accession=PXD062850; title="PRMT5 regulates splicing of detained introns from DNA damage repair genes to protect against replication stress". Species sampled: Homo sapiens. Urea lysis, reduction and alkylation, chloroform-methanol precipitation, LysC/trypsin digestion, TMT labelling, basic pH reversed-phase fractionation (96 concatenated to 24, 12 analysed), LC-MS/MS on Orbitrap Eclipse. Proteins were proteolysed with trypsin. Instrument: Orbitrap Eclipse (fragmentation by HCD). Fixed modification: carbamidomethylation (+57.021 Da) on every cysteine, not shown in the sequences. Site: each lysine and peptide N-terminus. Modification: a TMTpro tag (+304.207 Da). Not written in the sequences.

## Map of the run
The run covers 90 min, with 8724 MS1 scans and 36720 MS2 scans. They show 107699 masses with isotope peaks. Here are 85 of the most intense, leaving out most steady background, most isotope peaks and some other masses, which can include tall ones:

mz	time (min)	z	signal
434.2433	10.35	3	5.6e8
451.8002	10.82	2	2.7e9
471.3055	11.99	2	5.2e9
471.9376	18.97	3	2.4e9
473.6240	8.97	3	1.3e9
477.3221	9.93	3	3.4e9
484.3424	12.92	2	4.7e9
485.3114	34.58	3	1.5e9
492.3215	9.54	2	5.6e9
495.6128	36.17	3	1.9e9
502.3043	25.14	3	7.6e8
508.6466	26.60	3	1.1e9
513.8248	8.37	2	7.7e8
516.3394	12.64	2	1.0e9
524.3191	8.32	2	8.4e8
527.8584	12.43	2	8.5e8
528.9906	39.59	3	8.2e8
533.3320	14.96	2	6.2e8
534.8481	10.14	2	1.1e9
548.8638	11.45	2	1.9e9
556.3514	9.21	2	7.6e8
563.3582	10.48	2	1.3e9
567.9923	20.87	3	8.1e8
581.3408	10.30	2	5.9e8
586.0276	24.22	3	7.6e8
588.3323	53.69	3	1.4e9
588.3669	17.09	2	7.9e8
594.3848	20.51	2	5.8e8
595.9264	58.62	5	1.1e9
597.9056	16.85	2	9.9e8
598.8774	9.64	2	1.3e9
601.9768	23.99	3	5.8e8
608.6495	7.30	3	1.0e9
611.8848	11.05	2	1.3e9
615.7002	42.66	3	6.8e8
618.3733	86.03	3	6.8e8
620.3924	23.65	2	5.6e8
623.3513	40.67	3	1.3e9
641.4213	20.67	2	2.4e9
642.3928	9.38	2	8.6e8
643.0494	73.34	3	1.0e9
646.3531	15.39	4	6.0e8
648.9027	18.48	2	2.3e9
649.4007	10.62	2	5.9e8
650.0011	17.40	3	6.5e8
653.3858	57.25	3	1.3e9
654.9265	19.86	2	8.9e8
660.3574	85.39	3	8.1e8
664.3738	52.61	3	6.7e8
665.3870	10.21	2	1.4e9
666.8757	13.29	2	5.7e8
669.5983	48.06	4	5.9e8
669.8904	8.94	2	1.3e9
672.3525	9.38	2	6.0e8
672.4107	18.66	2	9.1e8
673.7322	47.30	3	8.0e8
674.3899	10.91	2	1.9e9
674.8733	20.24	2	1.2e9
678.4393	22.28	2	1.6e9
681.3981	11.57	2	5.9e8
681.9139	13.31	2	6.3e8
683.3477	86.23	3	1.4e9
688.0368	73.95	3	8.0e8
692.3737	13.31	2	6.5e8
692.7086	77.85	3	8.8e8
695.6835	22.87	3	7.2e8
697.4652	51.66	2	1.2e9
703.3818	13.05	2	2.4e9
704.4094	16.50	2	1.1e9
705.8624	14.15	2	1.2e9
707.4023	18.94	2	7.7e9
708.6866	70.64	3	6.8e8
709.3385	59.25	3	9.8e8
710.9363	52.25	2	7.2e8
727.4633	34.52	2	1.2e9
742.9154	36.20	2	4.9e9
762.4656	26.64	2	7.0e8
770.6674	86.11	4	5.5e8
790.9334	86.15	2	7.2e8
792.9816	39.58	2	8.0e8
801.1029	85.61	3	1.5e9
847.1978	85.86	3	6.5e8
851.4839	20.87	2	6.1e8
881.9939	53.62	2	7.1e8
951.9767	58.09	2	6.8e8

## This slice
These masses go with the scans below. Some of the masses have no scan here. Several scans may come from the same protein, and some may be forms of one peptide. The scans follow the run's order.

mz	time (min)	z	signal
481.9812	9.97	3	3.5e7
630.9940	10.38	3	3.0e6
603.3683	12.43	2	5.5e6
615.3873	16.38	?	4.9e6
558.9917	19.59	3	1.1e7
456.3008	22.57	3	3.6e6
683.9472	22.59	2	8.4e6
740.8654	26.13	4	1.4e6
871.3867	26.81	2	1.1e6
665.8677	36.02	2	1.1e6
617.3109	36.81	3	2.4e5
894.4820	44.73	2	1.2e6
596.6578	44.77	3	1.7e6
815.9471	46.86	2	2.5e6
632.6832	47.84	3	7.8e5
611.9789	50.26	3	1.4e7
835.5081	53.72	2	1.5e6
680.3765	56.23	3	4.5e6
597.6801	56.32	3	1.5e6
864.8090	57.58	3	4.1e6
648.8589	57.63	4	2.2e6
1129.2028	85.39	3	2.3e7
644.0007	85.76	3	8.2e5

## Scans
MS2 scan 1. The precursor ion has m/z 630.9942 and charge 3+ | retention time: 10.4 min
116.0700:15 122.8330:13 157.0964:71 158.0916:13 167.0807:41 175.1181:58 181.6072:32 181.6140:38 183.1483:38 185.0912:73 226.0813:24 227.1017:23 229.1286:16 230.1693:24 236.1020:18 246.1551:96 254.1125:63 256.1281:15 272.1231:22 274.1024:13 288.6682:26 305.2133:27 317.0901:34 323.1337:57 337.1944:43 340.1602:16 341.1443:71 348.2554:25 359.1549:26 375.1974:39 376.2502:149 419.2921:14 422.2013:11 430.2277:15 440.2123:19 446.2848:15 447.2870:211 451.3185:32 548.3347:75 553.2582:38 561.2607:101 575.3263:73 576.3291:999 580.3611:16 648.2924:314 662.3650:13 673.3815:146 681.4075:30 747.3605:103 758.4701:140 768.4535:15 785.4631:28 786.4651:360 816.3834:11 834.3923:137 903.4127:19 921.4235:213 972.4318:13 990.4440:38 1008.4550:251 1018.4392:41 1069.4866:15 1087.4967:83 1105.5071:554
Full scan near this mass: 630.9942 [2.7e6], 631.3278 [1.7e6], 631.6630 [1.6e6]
Marked peaks:
| m/z | ion |
|---|---|
| 175.1181 | y1 +R |
| 246.1551 | y2 +A |
| 375.1974 | y3 +E |
| 561.2607 | y5 +GE |
| 648.2924 | y6 +S |
| 747.3605 | y7 +V |
| 834.3923 | y8 +S |
| 921.4235 | y9 +S |
| 1008.4550 | y10 +S |
| 1105.5071 | y11 +P |
| 553.2582 | y11(2+) |
| 376.2502 | b1 +A |
| 447.2870 | b2 +A |
| 576.3291 | b3 +E |
| 673.3815 | b4 +P |
| 786.4651 | b5 +L |
| 158.0916 | y1-17 |
| 229.1286 | y2-17 |
| 816.3834 | y8-18 |
| 903.4127 | y9-18 |
| 990.4440 | y10-18 |
| 1087.4967 | y11-18 |
| 768.4535 | b5-18 |
| 348.2554 | a1 |
| 419.2921 | a2 |
| 548.3347 | a3 |
| 758.4701 | a5 |
| 157.0964 | PS-28 internal |
| 167.0807 | PS-18 internal |
| 185.0912 | PS internal |
| 227.1017 | EP internal |
| 254.1125 | PSS-18 internal |
| 272.1231 | PSS internal |
| 274.1024 | SGE internal |
| 359.1549 | PSSS internal |
| 305.2133 | cleaved tag |
Proposed peptides:
1) AAEPLPSSSVSGEEAR | 99%
From: Histone-lysine N-methyltransferase SETD1A (SETD1A, O15047)

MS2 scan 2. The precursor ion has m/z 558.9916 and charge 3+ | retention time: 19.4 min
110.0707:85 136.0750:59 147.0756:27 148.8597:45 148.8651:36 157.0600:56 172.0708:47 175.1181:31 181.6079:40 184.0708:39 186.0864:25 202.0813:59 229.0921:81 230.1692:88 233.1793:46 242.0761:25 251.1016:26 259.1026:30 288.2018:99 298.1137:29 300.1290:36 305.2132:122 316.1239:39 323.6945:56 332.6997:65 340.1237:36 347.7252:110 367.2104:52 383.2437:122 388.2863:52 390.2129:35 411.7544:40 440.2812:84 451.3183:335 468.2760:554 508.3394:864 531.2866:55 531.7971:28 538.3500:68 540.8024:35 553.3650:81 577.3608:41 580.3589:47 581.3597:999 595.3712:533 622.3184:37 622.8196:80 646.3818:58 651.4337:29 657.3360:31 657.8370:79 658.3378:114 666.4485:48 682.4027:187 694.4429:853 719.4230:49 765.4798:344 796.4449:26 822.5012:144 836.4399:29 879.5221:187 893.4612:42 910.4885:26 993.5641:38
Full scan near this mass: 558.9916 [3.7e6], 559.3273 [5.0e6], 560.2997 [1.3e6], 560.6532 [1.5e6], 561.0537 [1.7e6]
Marked peaks:
| m/z | ion |
|---|---|
| 451.3183 | y1 +K |
| 508.3394 | y2 +G |
| 595.3712 | y3 +S |
| 682.4027 | y4 +S |
| 796.4449 | y5 +N |
| 910.4885 | y7 +GG |
| 468.2760 | b1 +Y |
| 581.3597 | b2 +I |
| 694.4429 | b3 +L |
| 765.4798 | b4 +A |
| 822.5012 | b5 +G |
| 879.5221 | b6 +G |
| 993.5641 | b7 +N |
| 577.3608 | y3-18 |
| 332.6997 | y4-18(2+) |
| 390.2129 | y5-17(2+) |
| 836.4399 | y6-17 |
| 893.4612 | y7-17 |
| 440.2812 | a1 |
| 553.3650 | a2 |
| 666.4485 | a3 |
| 172.0708 | GN internal |
| 184.0708 | NS-18 internal |
| 186.0864 | AGG internal |
| 202.0813 | NS internal |
| 229.0921 | GGN internal |
| 259.1026 | GNS internal |
| 300.1290 | AGGN internal |
| 316.1239 | GGNS internal |
| 136.0750 | immonium Y |
| 305.2132 | cleaved tag |
Proposed peptides:
1) YILAGGNSSGK | 99%
From: WD repeat-containing protein 76 (WDR76, Q9H967)

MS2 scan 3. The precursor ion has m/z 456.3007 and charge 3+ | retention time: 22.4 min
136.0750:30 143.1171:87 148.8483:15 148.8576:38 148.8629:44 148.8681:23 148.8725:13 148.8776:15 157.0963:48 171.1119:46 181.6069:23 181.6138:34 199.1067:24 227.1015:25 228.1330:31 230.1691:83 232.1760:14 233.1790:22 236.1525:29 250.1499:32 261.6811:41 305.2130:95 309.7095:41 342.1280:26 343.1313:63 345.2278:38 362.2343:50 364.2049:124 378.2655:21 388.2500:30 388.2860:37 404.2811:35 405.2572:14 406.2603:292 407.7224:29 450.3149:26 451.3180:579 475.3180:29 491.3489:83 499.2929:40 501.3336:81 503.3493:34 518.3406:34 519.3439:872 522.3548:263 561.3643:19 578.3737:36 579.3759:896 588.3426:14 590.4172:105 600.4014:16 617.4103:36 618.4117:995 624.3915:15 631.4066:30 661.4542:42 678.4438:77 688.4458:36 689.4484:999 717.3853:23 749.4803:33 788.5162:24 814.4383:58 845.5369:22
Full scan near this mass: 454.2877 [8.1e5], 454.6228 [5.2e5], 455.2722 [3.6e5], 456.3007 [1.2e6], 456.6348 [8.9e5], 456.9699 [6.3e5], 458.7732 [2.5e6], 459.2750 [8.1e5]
Marked peaks:
| m/z | ion |
|---|---|
| 451.3180 | y1 +K |
| 522.3548 | y2 +A |
| 261.6811 | y2(2+) |
| 579.3759 | y3 +G |
| 678.4438 | y4 +V |
| 749.4803 | y5 +A |
| 406.2603 | b1 +T |
| 519.3439 | b2 +L |
| 618.4117 | b3 +V |
| 689.4484 | b4 +A |
| 788.5162 | b5 +V |
| 845.5369 | b6 +G |
| 561.3643 | y3-18 |
| 501.3336 | b2-18 |
| 600.4014 | b3-18 |
| 378.2655 | a1 |
| 491.3489 | a2 |
| 590.4172 | a3 |
| 661.4542 | a4 |
| 143.1171 | VA-28 internal |
| 157.0963 | VG internal |
| 171.1119 | VA internal |
| 228.1330 | AVG internal |
| 305.2130 | cleaved tag |
Proposed peptides:
1) TLVAVGAK | 99%
From: WD repeat-containing protein 76 (WDR76, Q9H967)

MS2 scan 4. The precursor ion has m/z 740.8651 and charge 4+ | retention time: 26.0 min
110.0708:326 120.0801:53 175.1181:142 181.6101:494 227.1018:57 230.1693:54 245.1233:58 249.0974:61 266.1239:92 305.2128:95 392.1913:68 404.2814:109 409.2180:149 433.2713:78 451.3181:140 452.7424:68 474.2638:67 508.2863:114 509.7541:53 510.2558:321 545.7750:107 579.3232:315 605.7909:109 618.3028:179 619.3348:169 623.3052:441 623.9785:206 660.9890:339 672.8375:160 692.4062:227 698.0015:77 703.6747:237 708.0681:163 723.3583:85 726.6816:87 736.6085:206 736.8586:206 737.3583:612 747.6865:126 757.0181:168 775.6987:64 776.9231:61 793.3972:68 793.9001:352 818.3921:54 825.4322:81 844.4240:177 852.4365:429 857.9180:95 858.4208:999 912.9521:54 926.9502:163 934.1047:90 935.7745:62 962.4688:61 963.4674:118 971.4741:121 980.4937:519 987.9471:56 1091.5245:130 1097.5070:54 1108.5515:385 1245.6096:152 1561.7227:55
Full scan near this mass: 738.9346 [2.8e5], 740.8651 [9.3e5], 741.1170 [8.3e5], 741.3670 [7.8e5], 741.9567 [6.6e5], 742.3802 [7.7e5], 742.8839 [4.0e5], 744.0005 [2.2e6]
Marked peaks:
| m/z | ion |
|---|---|
| 175.1181 | y1 +R |
| 409.2180 | y3 +FS |
| 508.2863 | y4 +V |
| 579.3232 | y5 +A |
| 692.4062 | y6 +L |
| 852.4365 | y7 +C |
| 980.4937 | y8 +Q |
| 1108.5515 | y9 +Q |
| 971.4741 | y16(2+) |
| 433.2713 | b1 +Q |
| 619.3348 | b3 +GE |
| 452.7424 | b5(2+) +ER |
| 510.2558 | b6(2+) +D |
| 1245.6096 | b8 +PE |
| 623.3052 | b8(2+) |
| 672.8375 | b9(2+) +V |
| 737.3583 | b10(2+) +E |
| 793.9001 | b11(2+) +L |
| 858.4208 | b12(2+) +E |
| 926.9502 | b13(2+) +H |
| 618.3028 | b13(3+) |
| 660.9890 | b14(3+) +Q |
| 703.6747 | b15(3+) +Q |
| 757.0181 | b16(3+) +C |
| 818.3921 | b18(3+) +LA |
| 245.1233 | y2-17 |
| 392.1913 | y3-17 |
| 963.4674 | y8-17 |
| 1091.5245 | y9-17 |
| 545.7750 | y9-18(2+) |
| 736.6085 | prec-17(4+) |
| 227.1018 | PE internal |
| 266.1239 | HQ internal |
| 110.0708 | immonium H |
| 120.0801 | immonium F |
| 305.2128 | cleaved tag |
| 736.8586 | prec-17(4+) 13C |
Proposed peptides:
1) QGEERDPEVELEHQQCLAVFSR | 99%
From: N-alpha-acetyltransferase 35, NatC auxiliary subunit (NAA35, Q5VZE5)

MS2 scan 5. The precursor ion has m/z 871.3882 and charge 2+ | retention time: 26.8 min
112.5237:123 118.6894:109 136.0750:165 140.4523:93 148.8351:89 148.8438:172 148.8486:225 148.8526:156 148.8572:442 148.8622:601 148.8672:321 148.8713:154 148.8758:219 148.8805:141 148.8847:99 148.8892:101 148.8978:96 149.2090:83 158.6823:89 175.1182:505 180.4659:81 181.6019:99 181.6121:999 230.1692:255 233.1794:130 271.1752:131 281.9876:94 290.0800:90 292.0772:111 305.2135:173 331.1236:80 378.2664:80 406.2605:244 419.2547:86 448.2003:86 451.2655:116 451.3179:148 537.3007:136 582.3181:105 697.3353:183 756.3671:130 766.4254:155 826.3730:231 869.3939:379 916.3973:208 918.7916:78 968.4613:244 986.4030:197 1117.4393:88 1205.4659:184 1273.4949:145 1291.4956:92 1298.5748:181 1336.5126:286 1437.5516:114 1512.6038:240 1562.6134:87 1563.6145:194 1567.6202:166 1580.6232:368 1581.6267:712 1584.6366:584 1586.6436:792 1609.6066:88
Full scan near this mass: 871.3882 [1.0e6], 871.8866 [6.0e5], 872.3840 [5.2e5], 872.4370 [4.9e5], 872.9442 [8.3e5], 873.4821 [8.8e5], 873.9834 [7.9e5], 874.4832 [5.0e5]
Marked peaks:
| m/z | ion |
|---|---|
| 175.1182 | y1 +R |
| 451.2655 | y3 +YL |
| 756.3671 | y6 +MSS |
| 916.3973 | y7 +C |
| 1205.4659 | y9 +CE |
| 1336.5126 | y10 +M |
| 406.2605 | b1 +T |
| 537.3007 | b2 +M |
| 697.3353 | b3 +C |
| 826.3730 | b4 +E |
| 986.4030 | b5 +C |
| 1117.4393 | b6 +M |
| 1291.4956 | b8 +SS |
| 271.1752 | y2-17 |
| 1273.4949 | b8-18 |
| 378.2664 | a1 |
| 136.0750 | immonium Y |
| 305.2135 | cleaved tag |
Proposed peptides:
1) TMCECMSSYLR | 99%
From: Cullin-3 (CUL3, Q13618)

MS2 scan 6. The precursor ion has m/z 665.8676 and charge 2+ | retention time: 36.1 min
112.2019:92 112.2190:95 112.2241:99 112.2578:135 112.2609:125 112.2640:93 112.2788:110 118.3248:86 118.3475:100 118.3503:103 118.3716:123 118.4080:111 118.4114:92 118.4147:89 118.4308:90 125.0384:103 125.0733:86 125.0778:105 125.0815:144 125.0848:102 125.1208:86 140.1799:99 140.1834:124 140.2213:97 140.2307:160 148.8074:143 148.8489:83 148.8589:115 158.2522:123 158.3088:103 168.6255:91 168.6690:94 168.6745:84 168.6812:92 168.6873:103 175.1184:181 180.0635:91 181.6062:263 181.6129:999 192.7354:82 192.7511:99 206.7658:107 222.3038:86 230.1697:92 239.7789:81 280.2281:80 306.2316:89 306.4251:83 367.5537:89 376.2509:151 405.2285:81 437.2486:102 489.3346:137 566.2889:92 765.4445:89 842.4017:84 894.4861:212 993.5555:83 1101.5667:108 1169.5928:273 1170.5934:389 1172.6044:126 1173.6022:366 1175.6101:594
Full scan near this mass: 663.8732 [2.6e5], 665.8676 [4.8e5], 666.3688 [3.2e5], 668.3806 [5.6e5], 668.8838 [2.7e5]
Marked peaks:
| m/z | ion |
|---|---|
| 175.1184 | y1 +R |
| 437.2486 | y3 +VY |
| 566.2889 | y4 +E |
| 842.4017 | y6 +FE |
| 376.2509 | b1 +A |
| 489.3346 | b2 +I |
| 765.4445 | b4 +FE |
| 894.4861 | b5 +E |
| 993.5555 | b6 +V |
Proposed peptides:
1) AIFEEVYR | 90%
From: WD repeat-containing protein 76 (WDR76, Q9H967)

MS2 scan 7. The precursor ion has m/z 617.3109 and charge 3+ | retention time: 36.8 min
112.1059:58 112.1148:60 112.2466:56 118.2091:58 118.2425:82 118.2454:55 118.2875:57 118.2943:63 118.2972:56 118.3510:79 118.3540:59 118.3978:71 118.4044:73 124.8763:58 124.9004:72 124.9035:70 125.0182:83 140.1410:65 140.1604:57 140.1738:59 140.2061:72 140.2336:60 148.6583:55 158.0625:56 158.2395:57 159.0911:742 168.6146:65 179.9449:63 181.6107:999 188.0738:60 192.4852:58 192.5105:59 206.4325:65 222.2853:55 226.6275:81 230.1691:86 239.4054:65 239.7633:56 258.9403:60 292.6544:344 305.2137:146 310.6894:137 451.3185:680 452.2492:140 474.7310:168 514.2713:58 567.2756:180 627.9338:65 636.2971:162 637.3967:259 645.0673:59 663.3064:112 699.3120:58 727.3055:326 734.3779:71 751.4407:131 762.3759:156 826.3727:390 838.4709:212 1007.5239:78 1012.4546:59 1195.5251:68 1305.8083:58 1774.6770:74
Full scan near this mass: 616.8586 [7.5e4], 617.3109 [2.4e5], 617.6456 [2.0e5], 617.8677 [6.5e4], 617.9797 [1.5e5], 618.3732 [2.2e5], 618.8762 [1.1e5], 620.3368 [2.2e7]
Marked peaks:
| m/z | ion |
|---|---|
| 451.3185 | y1 +K |
| 637.3967 | y2 +W |
| 751.4407 | y3 +N |
| 838.4709 | y4 +S |
| 452.2492 | b1 +M(ox) |
| 567.2756 | b2 +D |
| 727.3055 | b3 +C |
| 826.3727 | b4 +V |
| 1012.4546 | b5 +W |
| 310.6894 | y2-17(2+) |
| 1007.5239 | y5-17 |
| 663.3064 | b3-64 |
| 762.3759 | b4-64 |
| 1195.5251 | b7-18 |
| 699.3120 | a3 |
| 159.0911 | immonium W |
| 305.2137 | cleaved tag |
Proposed peptides:
1) M(ox)DCVWSNWK | 99%
From: Isoform RTN1-C of Reticulon-1 (RTN1, Q16799-3)

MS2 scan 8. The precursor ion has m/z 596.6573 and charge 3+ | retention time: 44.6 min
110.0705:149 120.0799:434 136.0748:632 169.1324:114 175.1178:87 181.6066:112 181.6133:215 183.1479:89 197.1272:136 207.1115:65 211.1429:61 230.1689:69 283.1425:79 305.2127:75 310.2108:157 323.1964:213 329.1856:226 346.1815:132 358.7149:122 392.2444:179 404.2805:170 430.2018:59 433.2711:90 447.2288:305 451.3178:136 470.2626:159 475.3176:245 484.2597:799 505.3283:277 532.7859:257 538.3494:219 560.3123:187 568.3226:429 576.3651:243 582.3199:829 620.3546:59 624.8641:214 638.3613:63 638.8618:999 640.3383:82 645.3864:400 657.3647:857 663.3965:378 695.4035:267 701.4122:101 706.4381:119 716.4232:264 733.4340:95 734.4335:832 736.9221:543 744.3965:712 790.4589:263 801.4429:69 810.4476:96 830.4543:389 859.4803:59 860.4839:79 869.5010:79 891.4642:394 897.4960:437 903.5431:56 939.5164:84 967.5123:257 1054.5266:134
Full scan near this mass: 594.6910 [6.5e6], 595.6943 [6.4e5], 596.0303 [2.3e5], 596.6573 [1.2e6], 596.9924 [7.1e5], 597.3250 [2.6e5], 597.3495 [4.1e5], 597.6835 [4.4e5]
Marked peaks:
| m/z | ion |
|---|---|
| 175.1178 | y1 +R |
| 346.1815 | y3 +GN |
| 447.2288 | y4 +T |
| 560.3123 | y5 +L |
| 657.3647 | y6 +P |
| 329.1856 | y6(2+) |
| 744.3965 | y7 +S |
| 891.4642 | y8 +F |
| 1054.5266 | y9 +Y |
| 392.2444 | b1 +S |
| 505.3283 | b2 +I |
| 576.3651 | b3 +A |
| 663.3965 | b4 +S |
| 734.4335 | b5 +A |
| 897.4960 | b6 +Y |
| 430.2018 | y4-17 |
| 640.3383 | y6-17 |
| 645.3864 | b4-18 |
| 716.4232 | b5-18 |
| 706.4381 | a5 |
| 869.5010 | a6 |
| 183.1479 | PL-28 internal |
| 211.1429 | PL internal |
| 120.0799 | immonium F |
| 136.0748 | immonium Y |
| 305.2127 | cleaved tag |
Proposed peptides:
1) SIASAYFSPLTGNR | 99%
From: WD repeat-containing protein 76 (WDR76, Q9H967)

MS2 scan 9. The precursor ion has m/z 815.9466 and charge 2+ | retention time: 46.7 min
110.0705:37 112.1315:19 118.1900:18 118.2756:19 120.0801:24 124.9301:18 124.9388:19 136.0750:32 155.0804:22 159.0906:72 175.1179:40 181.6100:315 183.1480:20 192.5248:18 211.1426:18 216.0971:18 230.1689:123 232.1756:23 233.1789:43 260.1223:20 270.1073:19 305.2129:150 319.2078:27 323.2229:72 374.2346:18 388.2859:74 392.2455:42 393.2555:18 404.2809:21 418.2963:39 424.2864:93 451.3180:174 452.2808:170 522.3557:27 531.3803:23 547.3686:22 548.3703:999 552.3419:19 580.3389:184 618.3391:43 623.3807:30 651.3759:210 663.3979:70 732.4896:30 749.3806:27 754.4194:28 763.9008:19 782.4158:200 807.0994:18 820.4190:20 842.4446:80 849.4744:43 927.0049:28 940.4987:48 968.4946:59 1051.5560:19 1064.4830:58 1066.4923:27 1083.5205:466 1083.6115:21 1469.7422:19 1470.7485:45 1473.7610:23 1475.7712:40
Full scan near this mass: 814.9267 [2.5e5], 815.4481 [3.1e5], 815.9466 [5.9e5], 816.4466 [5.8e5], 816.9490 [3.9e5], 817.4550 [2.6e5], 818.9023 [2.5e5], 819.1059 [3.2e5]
Marked peaks:
| m/z | ion |
|---|---|
| 451.3180 | y1 +K |
| 548.3703 | y2 +P |
| 663.3979 | y3 +D |
| 849.4744 | y4 +W |
| 1051.5560 | y6 +AM |
| 452.2808 | b1 +F |
| 580.3389 | b2 +Q |
| 651.3759 | b3 +A |
| 782.4158 | b4 +M |
| 968.4946 | b5 +W |
| 1083.5205 | b6 +D |
| 1066.4923 | b6-17 |
| 424.2864 | a1 |
| 552.3419 | a2 |
| 623.3807 | a3 |
| 754.4194 | a4 |
| 940.4987 | a5 |
| 120.0801 | immonium F |
| 159.0906 | immonium W |
| 305.2129 | cleaved tag |
Proposed peptides:
1) FQAMWDPK | 99%
From: WD repeat-containing protein 76 (WDR76, Q9H967)

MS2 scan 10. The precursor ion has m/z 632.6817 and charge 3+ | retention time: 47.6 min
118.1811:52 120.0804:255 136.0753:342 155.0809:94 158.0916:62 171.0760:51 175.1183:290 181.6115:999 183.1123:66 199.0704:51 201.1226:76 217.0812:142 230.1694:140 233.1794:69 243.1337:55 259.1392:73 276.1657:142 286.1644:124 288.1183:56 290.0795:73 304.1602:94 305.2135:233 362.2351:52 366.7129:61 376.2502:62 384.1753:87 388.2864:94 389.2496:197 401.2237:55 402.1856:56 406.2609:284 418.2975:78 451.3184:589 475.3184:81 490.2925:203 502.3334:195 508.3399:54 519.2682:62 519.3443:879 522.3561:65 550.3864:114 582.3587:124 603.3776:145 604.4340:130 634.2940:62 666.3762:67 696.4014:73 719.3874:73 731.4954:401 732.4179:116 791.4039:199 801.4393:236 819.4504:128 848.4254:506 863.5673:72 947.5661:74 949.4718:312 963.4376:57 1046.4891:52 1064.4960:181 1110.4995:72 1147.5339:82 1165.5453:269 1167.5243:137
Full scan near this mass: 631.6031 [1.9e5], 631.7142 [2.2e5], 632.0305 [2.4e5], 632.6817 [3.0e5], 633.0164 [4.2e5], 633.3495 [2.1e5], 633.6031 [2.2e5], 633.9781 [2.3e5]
Marked peaks:
| m/z | ion |
|---|---|
| 175.1183 | y1 +R |
| 276.1657 | y2 +T |
| 389.2496 | y3 +L |
| 502.3334 | y4 +I |
| 791.4039 | y6 +CE |
| 848.4254 | y7 +G |
| 949.4718 | y8 +T |
| 1064.4960 | y9 +D |
| 1165.5453 | y10 +T |
| 406.2609 | b1 +T |
| 519.3443 | b2 +L |
| 731.4954 | b4 +LV |
| 947.5661 | b6 +TD |
| 158.0916 | y1-17 |
| 259.1392 | y2-17 |
| 1046.4891 | y9-18 |
| 1147.5339 | y10-18 |
| 604.4340 | a3 |
| 183.1123 | VT-18 internal |
| 199.0704 | TD-18 internal |
| 201.1226 | VT internal |
| 217.0812 | TD internal |
| 243.1337 | EI internal |
| 290.0795 | CE internal |
| 305.2135 | cleaved tag |
Proposed peptides:
1) TLLVTDTGCEILTR | 99%
From: Methionine aminopeptidase 1 (METAP1, P53582)

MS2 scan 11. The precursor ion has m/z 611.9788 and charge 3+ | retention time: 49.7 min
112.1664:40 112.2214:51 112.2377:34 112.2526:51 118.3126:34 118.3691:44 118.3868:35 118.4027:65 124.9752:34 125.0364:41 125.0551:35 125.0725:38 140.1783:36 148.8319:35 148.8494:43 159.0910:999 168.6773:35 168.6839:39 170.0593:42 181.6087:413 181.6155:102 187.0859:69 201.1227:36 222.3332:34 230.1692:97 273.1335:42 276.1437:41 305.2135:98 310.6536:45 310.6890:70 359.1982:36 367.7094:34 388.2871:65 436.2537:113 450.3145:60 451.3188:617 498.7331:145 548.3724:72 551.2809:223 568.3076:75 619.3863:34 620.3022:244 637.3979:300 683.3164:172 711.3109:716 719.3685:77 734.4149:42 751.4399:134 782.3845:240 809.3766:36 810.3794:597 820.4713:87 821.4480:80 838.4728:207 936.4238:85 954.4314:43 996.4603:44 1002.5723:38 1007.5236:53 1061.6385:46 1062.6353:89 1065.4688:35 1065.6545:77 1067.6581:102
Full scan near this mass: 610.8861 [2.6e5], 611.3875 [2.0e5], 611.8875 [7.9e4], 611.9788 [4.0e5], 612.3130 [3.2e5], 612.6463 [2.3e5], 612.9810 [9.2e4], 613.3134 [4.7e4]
Compared with scan 7, this peptide measures about 16.00 Da lighter. The peaks in common include that scan's y1, y2, y3 and y4. Moved by the same mass: that scan's b1 to 436.2537, b2 to 551.2809, b3 to 711.3109, b4 to 810.3794, b5 to 996.4603.
Marked peaks:
| m/z | ion |
|---|---|
| 451.3188 | y1 +K |
| 637.3979 | y2 +W |
| 751.4399 | y3 +N |
| 838.4728 | y4 +S |
| 436.2537 | b1 +M |
| 551.2809 | b2 +D |
| 711.3109 | b3 +C |
| 810.3794 | b4 +V |
| 996.4603 | b5 +W |
| 619.3863 | y2-18 |
| 310.6890 | y2-17(2+) |
| 734.4149 | y3-17 |
| 367.7094 | y3-17(2+) |
| 821.4480 | y4-17 |
| 1007.5236 | y5-17 |
| 683.3164 | a3 |
| 782.3845 | a4 |
| 159.0910 | immonium W |
| 305.2135 | cleaved tag |
Proposed peptides:
1) MDCVWSNWK | 99%
From: Isoform RTN1-C of Reticulon-1 (RTN1, Q16799-3)

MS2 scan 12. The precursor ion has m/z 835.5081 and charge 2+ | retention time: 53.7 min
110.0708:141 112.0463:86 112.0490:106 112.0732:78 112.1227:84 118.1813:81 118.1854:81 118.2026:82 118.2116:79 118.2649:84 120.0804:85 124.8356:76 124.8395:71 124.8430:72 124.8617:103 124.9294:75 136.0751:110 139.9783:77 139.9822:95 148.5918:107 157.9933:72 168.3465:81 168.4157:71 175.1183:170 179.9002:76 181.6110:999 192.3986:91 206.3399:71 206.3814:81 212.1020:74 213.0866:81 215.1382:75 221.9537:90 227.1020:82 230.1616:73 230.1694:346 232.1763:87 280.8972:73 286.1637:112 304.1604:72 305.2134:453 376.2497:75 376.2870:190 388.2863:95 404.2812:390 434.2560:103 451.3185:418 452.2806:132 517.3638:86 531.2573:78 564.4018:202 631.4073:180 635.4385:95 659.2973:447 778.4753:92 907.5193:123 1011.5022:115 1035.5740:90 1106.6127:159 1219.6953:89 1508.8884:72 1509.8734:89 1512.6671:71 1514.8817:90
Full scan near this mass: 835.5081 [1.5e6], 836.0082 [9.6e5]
Marked peaks:
| m/z | ion |
|---|---|
| 451.3185 | y1 +K |
| 564.4018 | y2 +I |
| 635.4385 | y3 +A |
| 404.2812 | b1 +V |
| 517.3638 | b2 +L |
| 631.4073 | b3 +N |
| 778.4753 | b4 +F |
| 907.5193 | b5 +E |
| 1035.5740 | b6 +Q |
| 1106.6127 | b7 +A |
| 1219.6953 | b8 +I |
| 376.2870 | a1 |
| 120.0804 | immonium F |
| 305.2134 | cleaved tag |
Proposed peptides:
1) VLNFEQAIK | 99%
From: N-alpha-acetyltransferase 35, NatC auxiliary subunit (NAA35, Q5VZE5)

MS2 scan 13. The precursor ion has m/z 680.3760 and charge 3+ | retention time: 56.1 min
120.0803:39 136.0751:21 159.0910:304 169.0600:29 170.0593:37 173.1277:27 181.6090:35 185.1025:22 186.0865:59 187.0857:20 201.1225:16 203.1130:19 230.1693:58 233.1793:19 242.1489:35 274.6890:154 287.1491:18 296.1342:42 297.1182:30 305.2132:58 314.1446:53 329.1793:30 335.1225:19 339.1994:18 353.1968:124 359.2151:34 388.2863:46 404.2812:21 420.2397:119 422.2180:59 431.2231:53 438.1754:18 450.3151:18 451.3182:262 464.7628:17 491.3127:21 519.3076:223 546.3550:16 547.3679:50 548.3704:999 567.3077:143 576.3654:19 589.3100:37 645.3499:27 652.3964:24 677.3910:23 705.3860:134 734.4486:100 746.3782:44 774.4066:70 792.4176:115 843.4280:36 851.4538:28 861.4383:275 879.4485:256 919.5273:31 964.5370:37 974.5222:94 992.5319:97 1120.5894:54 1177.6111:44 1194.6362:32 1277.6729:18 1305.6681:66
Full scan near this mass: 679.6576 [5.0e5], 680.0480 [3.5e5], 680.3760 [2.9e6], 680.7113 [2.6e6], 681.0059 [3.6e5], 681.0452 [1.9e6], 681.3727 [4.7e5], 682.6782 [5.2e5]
Marked peaks:
| m/z | ion |
|---|---|
| 451.3182 | y1 +K |
| 548.3704 | y2 +P |
| 274.6890 | y2(2+) |
| 734.4486 | y3 +W |
| 919.5273 | y5 +GQ |
| 420.2397 | b1 +D |
| 519.3076 | b2 +V |
| 705.3860 | b3 +W |
| 792.4176 | b4 +S |
| 879.4485 | b5 +S |
| 992.5319 | b6 +I |
| 1120.5894 | b7 +Q |
| 1177.6111 | b8 +G |
| 1305.6681 | b9 +Q |
| 359.2151 | y3-17(2+) |
| 774.4066 | b4-18 |
| 861.4383 | b5-18 |
| 974.5222 | b6-18 |
| 491.3127 | a2 |
| 677.3910 | a3 |
| 851.4538 | a5 |
| 964.5370 | a6 |
| 1277.6729 | a9 |
| 173.1277 | SI-28 internal |
| 186.0865 | QG internal |
| 201.1225 | SI internal |
| 242.1489 | IQ internal |
| 314.1446 | QGQ internal |
| 329.1793 | SIQ internal |
| 159.0910 | immonium W |
| 305.2132 | cleaved tag |
Proposed peptides:
1) DVWSSIQGQWPK | 99%
From: AT-rich interactive domain-containing protein 4B (ARID4B, Q4LE39)

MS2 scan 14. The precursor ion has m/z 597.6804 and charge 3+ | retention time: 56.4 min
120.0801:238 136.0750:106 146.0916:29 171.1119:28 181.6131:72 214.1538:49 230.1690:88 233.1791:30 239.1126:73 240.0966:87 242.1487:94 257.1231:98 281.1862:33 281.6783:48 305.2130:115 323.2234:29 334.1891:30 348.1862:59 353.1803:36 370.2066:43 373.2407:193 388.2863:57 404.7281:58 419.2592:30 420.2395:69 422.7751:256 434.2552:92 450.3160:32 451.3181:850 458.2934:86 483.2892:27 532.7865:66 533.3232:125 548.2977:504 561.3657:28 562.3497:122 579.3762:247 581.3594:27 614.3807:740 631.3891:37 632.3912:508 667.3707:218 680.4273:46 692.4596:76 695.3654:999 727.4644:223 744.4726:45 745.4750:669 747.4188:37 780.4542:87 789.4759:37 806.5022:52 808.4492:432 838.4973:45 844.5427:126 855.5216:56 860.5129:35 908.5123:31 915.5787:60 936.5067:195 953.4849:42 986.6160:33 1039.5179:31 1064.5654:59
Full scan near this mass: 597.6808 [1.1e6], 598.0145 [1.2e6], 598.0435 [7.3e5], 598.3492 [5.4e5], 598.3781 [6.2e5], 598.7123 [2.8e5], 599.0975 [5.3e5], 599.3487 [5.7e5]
Marked peaks:
| m/z | ion |
|---|---|
| 451.3181 | y1 +K |
| 614.3807 | y2 +Y |
| 727.4644 | y3 +L |
| 855.5216 | y4 +Q |
| 434.2552 | b1 +E |
| 548.2977 | b2 +N |
| 695.3654 | b3 +F |
| 808.4492 | b4 +L |
| 936.5067 | b5 +Q |
| 1064.5654 | b6 +Q |
| 838.4973 | y4-17 |
| 667.3707 | a3 |
| 780.4542 | a4 |
| 908.5123 | a5 |
| 214.1538 | LQ-28 internal |
| 242.1487 | LQ internal |
| 257.1231 | QQ internal |
| 370.2066 | LQQ internal |
| 483.2892 | LQQL internal |
| 120.0801 | immonium F |
| 136.0750 | immonium Y |
| 305.2130 | cleaved tag |
Proposed peptides:
1) ENFLQQLYK | 99%
From: AT-rich interactive domain-containing protein 4B (ARID4B, Q4LE39)
Likely co-fragmented peptide: DLVIVAANLQK (3+, m/z 598.04): b2 533.3232, y2 579.3762, b3 632.3912, y3 692.4596, b4 745.4750, y4 806.5022, b5 844.5427, b6 915.5787, b7 986.6160

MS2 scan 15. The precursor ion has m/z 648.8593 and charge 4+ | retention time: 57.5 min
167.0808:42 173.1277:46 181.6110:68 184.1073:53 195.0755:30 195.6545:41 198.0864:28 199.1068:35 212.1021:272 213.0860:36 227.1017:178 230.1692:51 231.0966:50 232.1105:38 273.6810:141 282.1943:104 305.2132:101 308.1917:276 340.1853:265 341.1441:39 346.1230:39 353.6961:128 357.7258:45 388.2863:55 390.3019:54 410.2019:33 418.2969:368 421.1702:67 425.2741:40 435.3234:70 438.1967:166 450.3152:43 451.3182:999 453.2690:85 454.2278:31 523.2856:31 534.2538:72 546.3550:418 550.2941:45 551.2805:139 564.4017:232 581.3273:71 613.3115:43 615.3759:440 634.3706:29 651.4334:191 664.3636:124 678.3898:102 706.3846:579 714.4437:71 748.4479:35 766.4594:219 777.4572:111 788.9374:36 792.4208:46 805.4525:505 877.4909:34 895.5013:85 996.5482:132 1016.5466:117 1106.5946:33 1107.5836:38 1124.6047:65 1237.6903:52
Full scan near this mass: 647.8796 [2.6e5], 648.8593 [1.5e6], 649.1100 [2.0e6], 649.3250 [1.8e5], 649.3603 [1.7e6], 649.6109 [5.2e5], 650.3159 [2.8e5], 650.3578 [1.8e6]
Marked peaks:
| m/z | ion |
|---|---|
| 451.3182 | y1 +K |
| 564.4017 | y2 +L |
| 651.4334 | y3 +S |
| 766.4594 | y4 +D |
| 895.5013 | y5 +E |
| 996.5482 | y6 +T |
| 1124.6047 | y7 +Q |
| 1237.6903 | y8 +L |
| 788.9374 | y11(2+) +PEL |
| 418.2969 | b1 +L |
| 546.3550 | b2 +Q |
| 706.3846 | b3 +C |
| 805.4525 | b4 +V |
| 1016.5466 | b6 +PN |
| 748.4479 | y4-18 |
| 877.4909 | y5-18 |
| 1106.5946 | y7-18 |
| 1107.5836 | y7-17 |
| 390.3019 | a1 |
| 678.3898 | a3 |
| 777.4572 | a4 |
| 184.1073 | PN-28 internal |
| 199.1068 | PE-28 internal |
| 212.1021 | PN internal |
| 213.0860 | TE-18 internal |
| 227.1017 | PE internal |
| 231.0966 | TE internal |
| 340.1853 | PEL internal |
| 341.1441 | NPE internal |
| 346.1230 | TED internal |
| 438.1967 | PNPE internal |
| 453.2690 | PELL internal |
| 454.2278 | NPEL internal |
| 551.2805 | PNPEL internal |
| 581.3273 | PELLQ internal |
| 664.3636 | PNPELL internal |
| 305.2132 | cleaved tag |
Proposed peptides:
1) LQCVPNPELLQTEDSLK | 99%
From: Protein VAC14 homolog (VAC14, Q08AM6)

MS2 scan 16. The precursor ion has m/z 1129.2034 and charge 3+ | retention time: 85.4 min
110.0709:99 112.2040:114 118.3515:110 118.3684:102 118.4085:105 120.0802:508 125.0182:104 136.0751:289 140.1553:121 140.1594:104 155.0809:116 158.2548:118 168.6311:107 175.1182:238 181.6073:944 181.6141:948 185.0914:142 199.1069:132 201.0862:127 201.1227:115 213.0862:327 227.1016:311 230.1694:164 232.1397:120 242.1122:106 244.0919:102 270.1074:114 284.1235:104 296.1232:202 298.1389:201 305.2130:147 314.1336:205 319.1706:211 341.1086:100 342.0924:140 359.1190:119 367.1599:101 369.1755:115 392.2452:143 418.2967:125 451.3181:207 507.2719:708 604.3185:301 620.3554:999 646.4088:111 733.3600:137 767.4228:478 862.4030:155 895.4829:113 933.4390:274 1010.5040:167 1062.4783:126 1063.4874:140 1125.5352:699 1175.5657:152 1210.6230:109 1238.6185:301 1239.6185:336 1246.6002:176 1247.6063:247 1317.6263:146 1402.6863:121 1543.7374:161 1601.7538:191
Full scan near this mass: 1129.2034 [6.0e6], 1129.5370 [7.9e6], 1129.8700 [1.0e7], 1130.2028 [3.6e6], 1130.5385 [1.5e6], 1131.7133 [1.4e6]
Marked peaks:
| m/z | ion |
|---|---|
| 175.1182 | y1 +R |
| 232.1397 | y2 +G |
| 319.1706 | y3 +S |
| 604.3185 | y5 +WV |
| 733.3600 | y6 +E |
| 862.4030 | y7 +E |
| 933.4390 | y8 +A |
| 1062.4783 | y9 +E |
| 1175.5657 | y10 +L |
| 1246.6002 | y11 +A |
| 1543.7374 | y14 +PEA |
| 392.2452 | b1 +S |
| 507.2719 | b2 +D |
| 620.3554 | b3 +L |
| 767.4228 | b4 +F |
| 895.4829 | b5 +Q |
| 1010.5040 | b6 +D |
| 1125.5352 | b7 +D |
| 1238.6185 | b8 +L |
| 1210.6230 | a8 |
| 155.0809 | GP internal |
| 185.0914 | PD-28 internal |
| 199.1069 | PE-28 internal |
| 201.0862 | EA internal |
| 213.0862 | PD internal |
| 227.1016 | PE internal |
| 244.0919 | QD internal |
| 284.1235 | GPE internal |
| 296.1232 | PDT-18 internal |
| 298.1389 | PEA internal |
| 314.1336 | PDT internal |
| 359.1190 | QDD internal |
| 369.1755 | PEAA internal |
| 120.0802 | immonium F |
| 136.0751 | immonium Y |
| 305.2130 | cleaved tag |
| 1063.4874 | y9 13C |
| 1239.6185 | b8 13C |
| 1247.6063 | y11 13C |
Proposed peptides:
1) SDLFQDDLYPDTAGPEAALEAEEWVSGR | 99%
From: Coronin-1B (CORO1B, Q9BR76)

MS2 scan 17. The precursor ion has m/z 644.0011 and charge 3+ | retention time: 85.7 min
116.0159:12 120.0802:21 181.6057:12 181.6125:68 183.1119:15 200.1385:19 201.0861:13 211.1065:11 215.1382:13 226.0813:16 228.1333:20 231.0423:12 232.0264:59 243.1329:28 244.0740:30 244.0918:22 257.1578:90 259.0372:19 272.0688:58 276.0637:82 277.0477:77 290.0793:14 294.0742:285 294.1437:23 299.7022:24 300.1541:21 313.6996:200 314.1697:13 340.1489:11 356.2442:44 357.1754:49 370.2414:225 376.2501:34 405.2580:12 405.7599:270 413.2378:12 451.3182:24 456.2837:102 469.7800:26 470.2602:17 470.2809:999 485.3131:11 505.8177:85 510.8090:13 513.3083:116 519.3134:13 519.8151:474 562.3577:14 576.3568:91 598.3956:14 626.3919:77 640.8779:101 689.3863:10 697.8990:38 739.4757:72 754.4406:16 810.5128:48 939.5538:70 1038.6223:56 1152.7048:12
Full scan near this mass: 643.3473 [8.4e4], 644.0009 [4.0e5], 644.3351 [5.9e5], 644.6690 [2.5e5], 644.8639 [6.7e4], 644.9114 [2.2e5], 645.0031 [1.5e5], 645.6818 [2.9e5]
Marked peaks: -
Proposed peptides: unidentified

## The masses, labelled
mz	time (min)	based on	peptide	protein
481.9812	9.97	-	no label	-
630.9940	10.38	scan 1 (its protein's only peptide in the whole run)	AAEPLPSSSVSGEEAR	SETD1A (rests on one peptide)
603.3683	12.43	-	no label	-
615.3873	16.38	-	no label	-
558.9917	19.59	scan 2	YILAGGNSSGK	WDR76
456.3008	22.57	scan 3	TLVAVGAK	WDR76
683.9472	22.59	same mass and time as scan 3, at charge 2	TLVAVGAK	WDR76
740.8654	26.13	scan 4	QGEERDPEVELEHQQCLAVFSR	NAA35
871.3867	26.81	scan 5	TMCECMSSYLR	CUL3
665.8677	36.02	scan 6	AIFEEVYR	WDR76
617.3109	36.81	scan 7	M(ox)DCVWSNWK	RTN1
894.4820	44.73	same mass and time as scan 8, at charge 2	SIASAYFSPLTGNR	WDR76
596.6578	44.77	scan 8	SIASAYFSPLTGNR	WDR76
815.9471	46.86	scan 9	FQAMWDPK	WDR76
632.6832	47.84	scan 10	TLLVTDTGCEILTR	METAP1
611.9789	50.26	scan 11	MDCVWSNWK	RTN1
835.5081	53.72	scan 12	VLNFEQAIK	NAA35
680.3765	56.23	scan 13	DVWSSIQGQWPK	ARID4B
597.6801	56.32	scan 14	ENFLQQLYK	ARID4B
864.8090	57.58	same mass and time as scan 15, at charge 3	LQCVPNPELLQTEDSLK	VAC14
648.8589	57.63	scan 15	LQCVPNPELLQTEDSLK	VAC14
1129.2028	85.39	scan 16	SDLFQDDLYPDTAGPEAALEAEEWVSGR	CORO1B
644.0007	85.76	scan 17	no label	-

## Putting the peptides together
- Scans 2, 3, 6, 8 and 9: 5 peptides of WD repeat-containing protein 76 (WDR76, Q9H967). These scans cover residues 328-335, 393-400, 497-510, 551-558 and 606-616 of its 626 residues.
- Scans 4 and 12: 2 peptides of N-alpha-acetyltransferase 35, NatC auxiliary subunit (NAA35, Q5VZE5). These scans cover residues 83-91 and 215-236 of its 725 residues.
- Scans 13 and 14: 2 peptides of AT-rich interactive domain-containing protein 4B (ARID4B, Q4LE39). These scans cover residues 310-318 and 926-937 of its 1312 residues.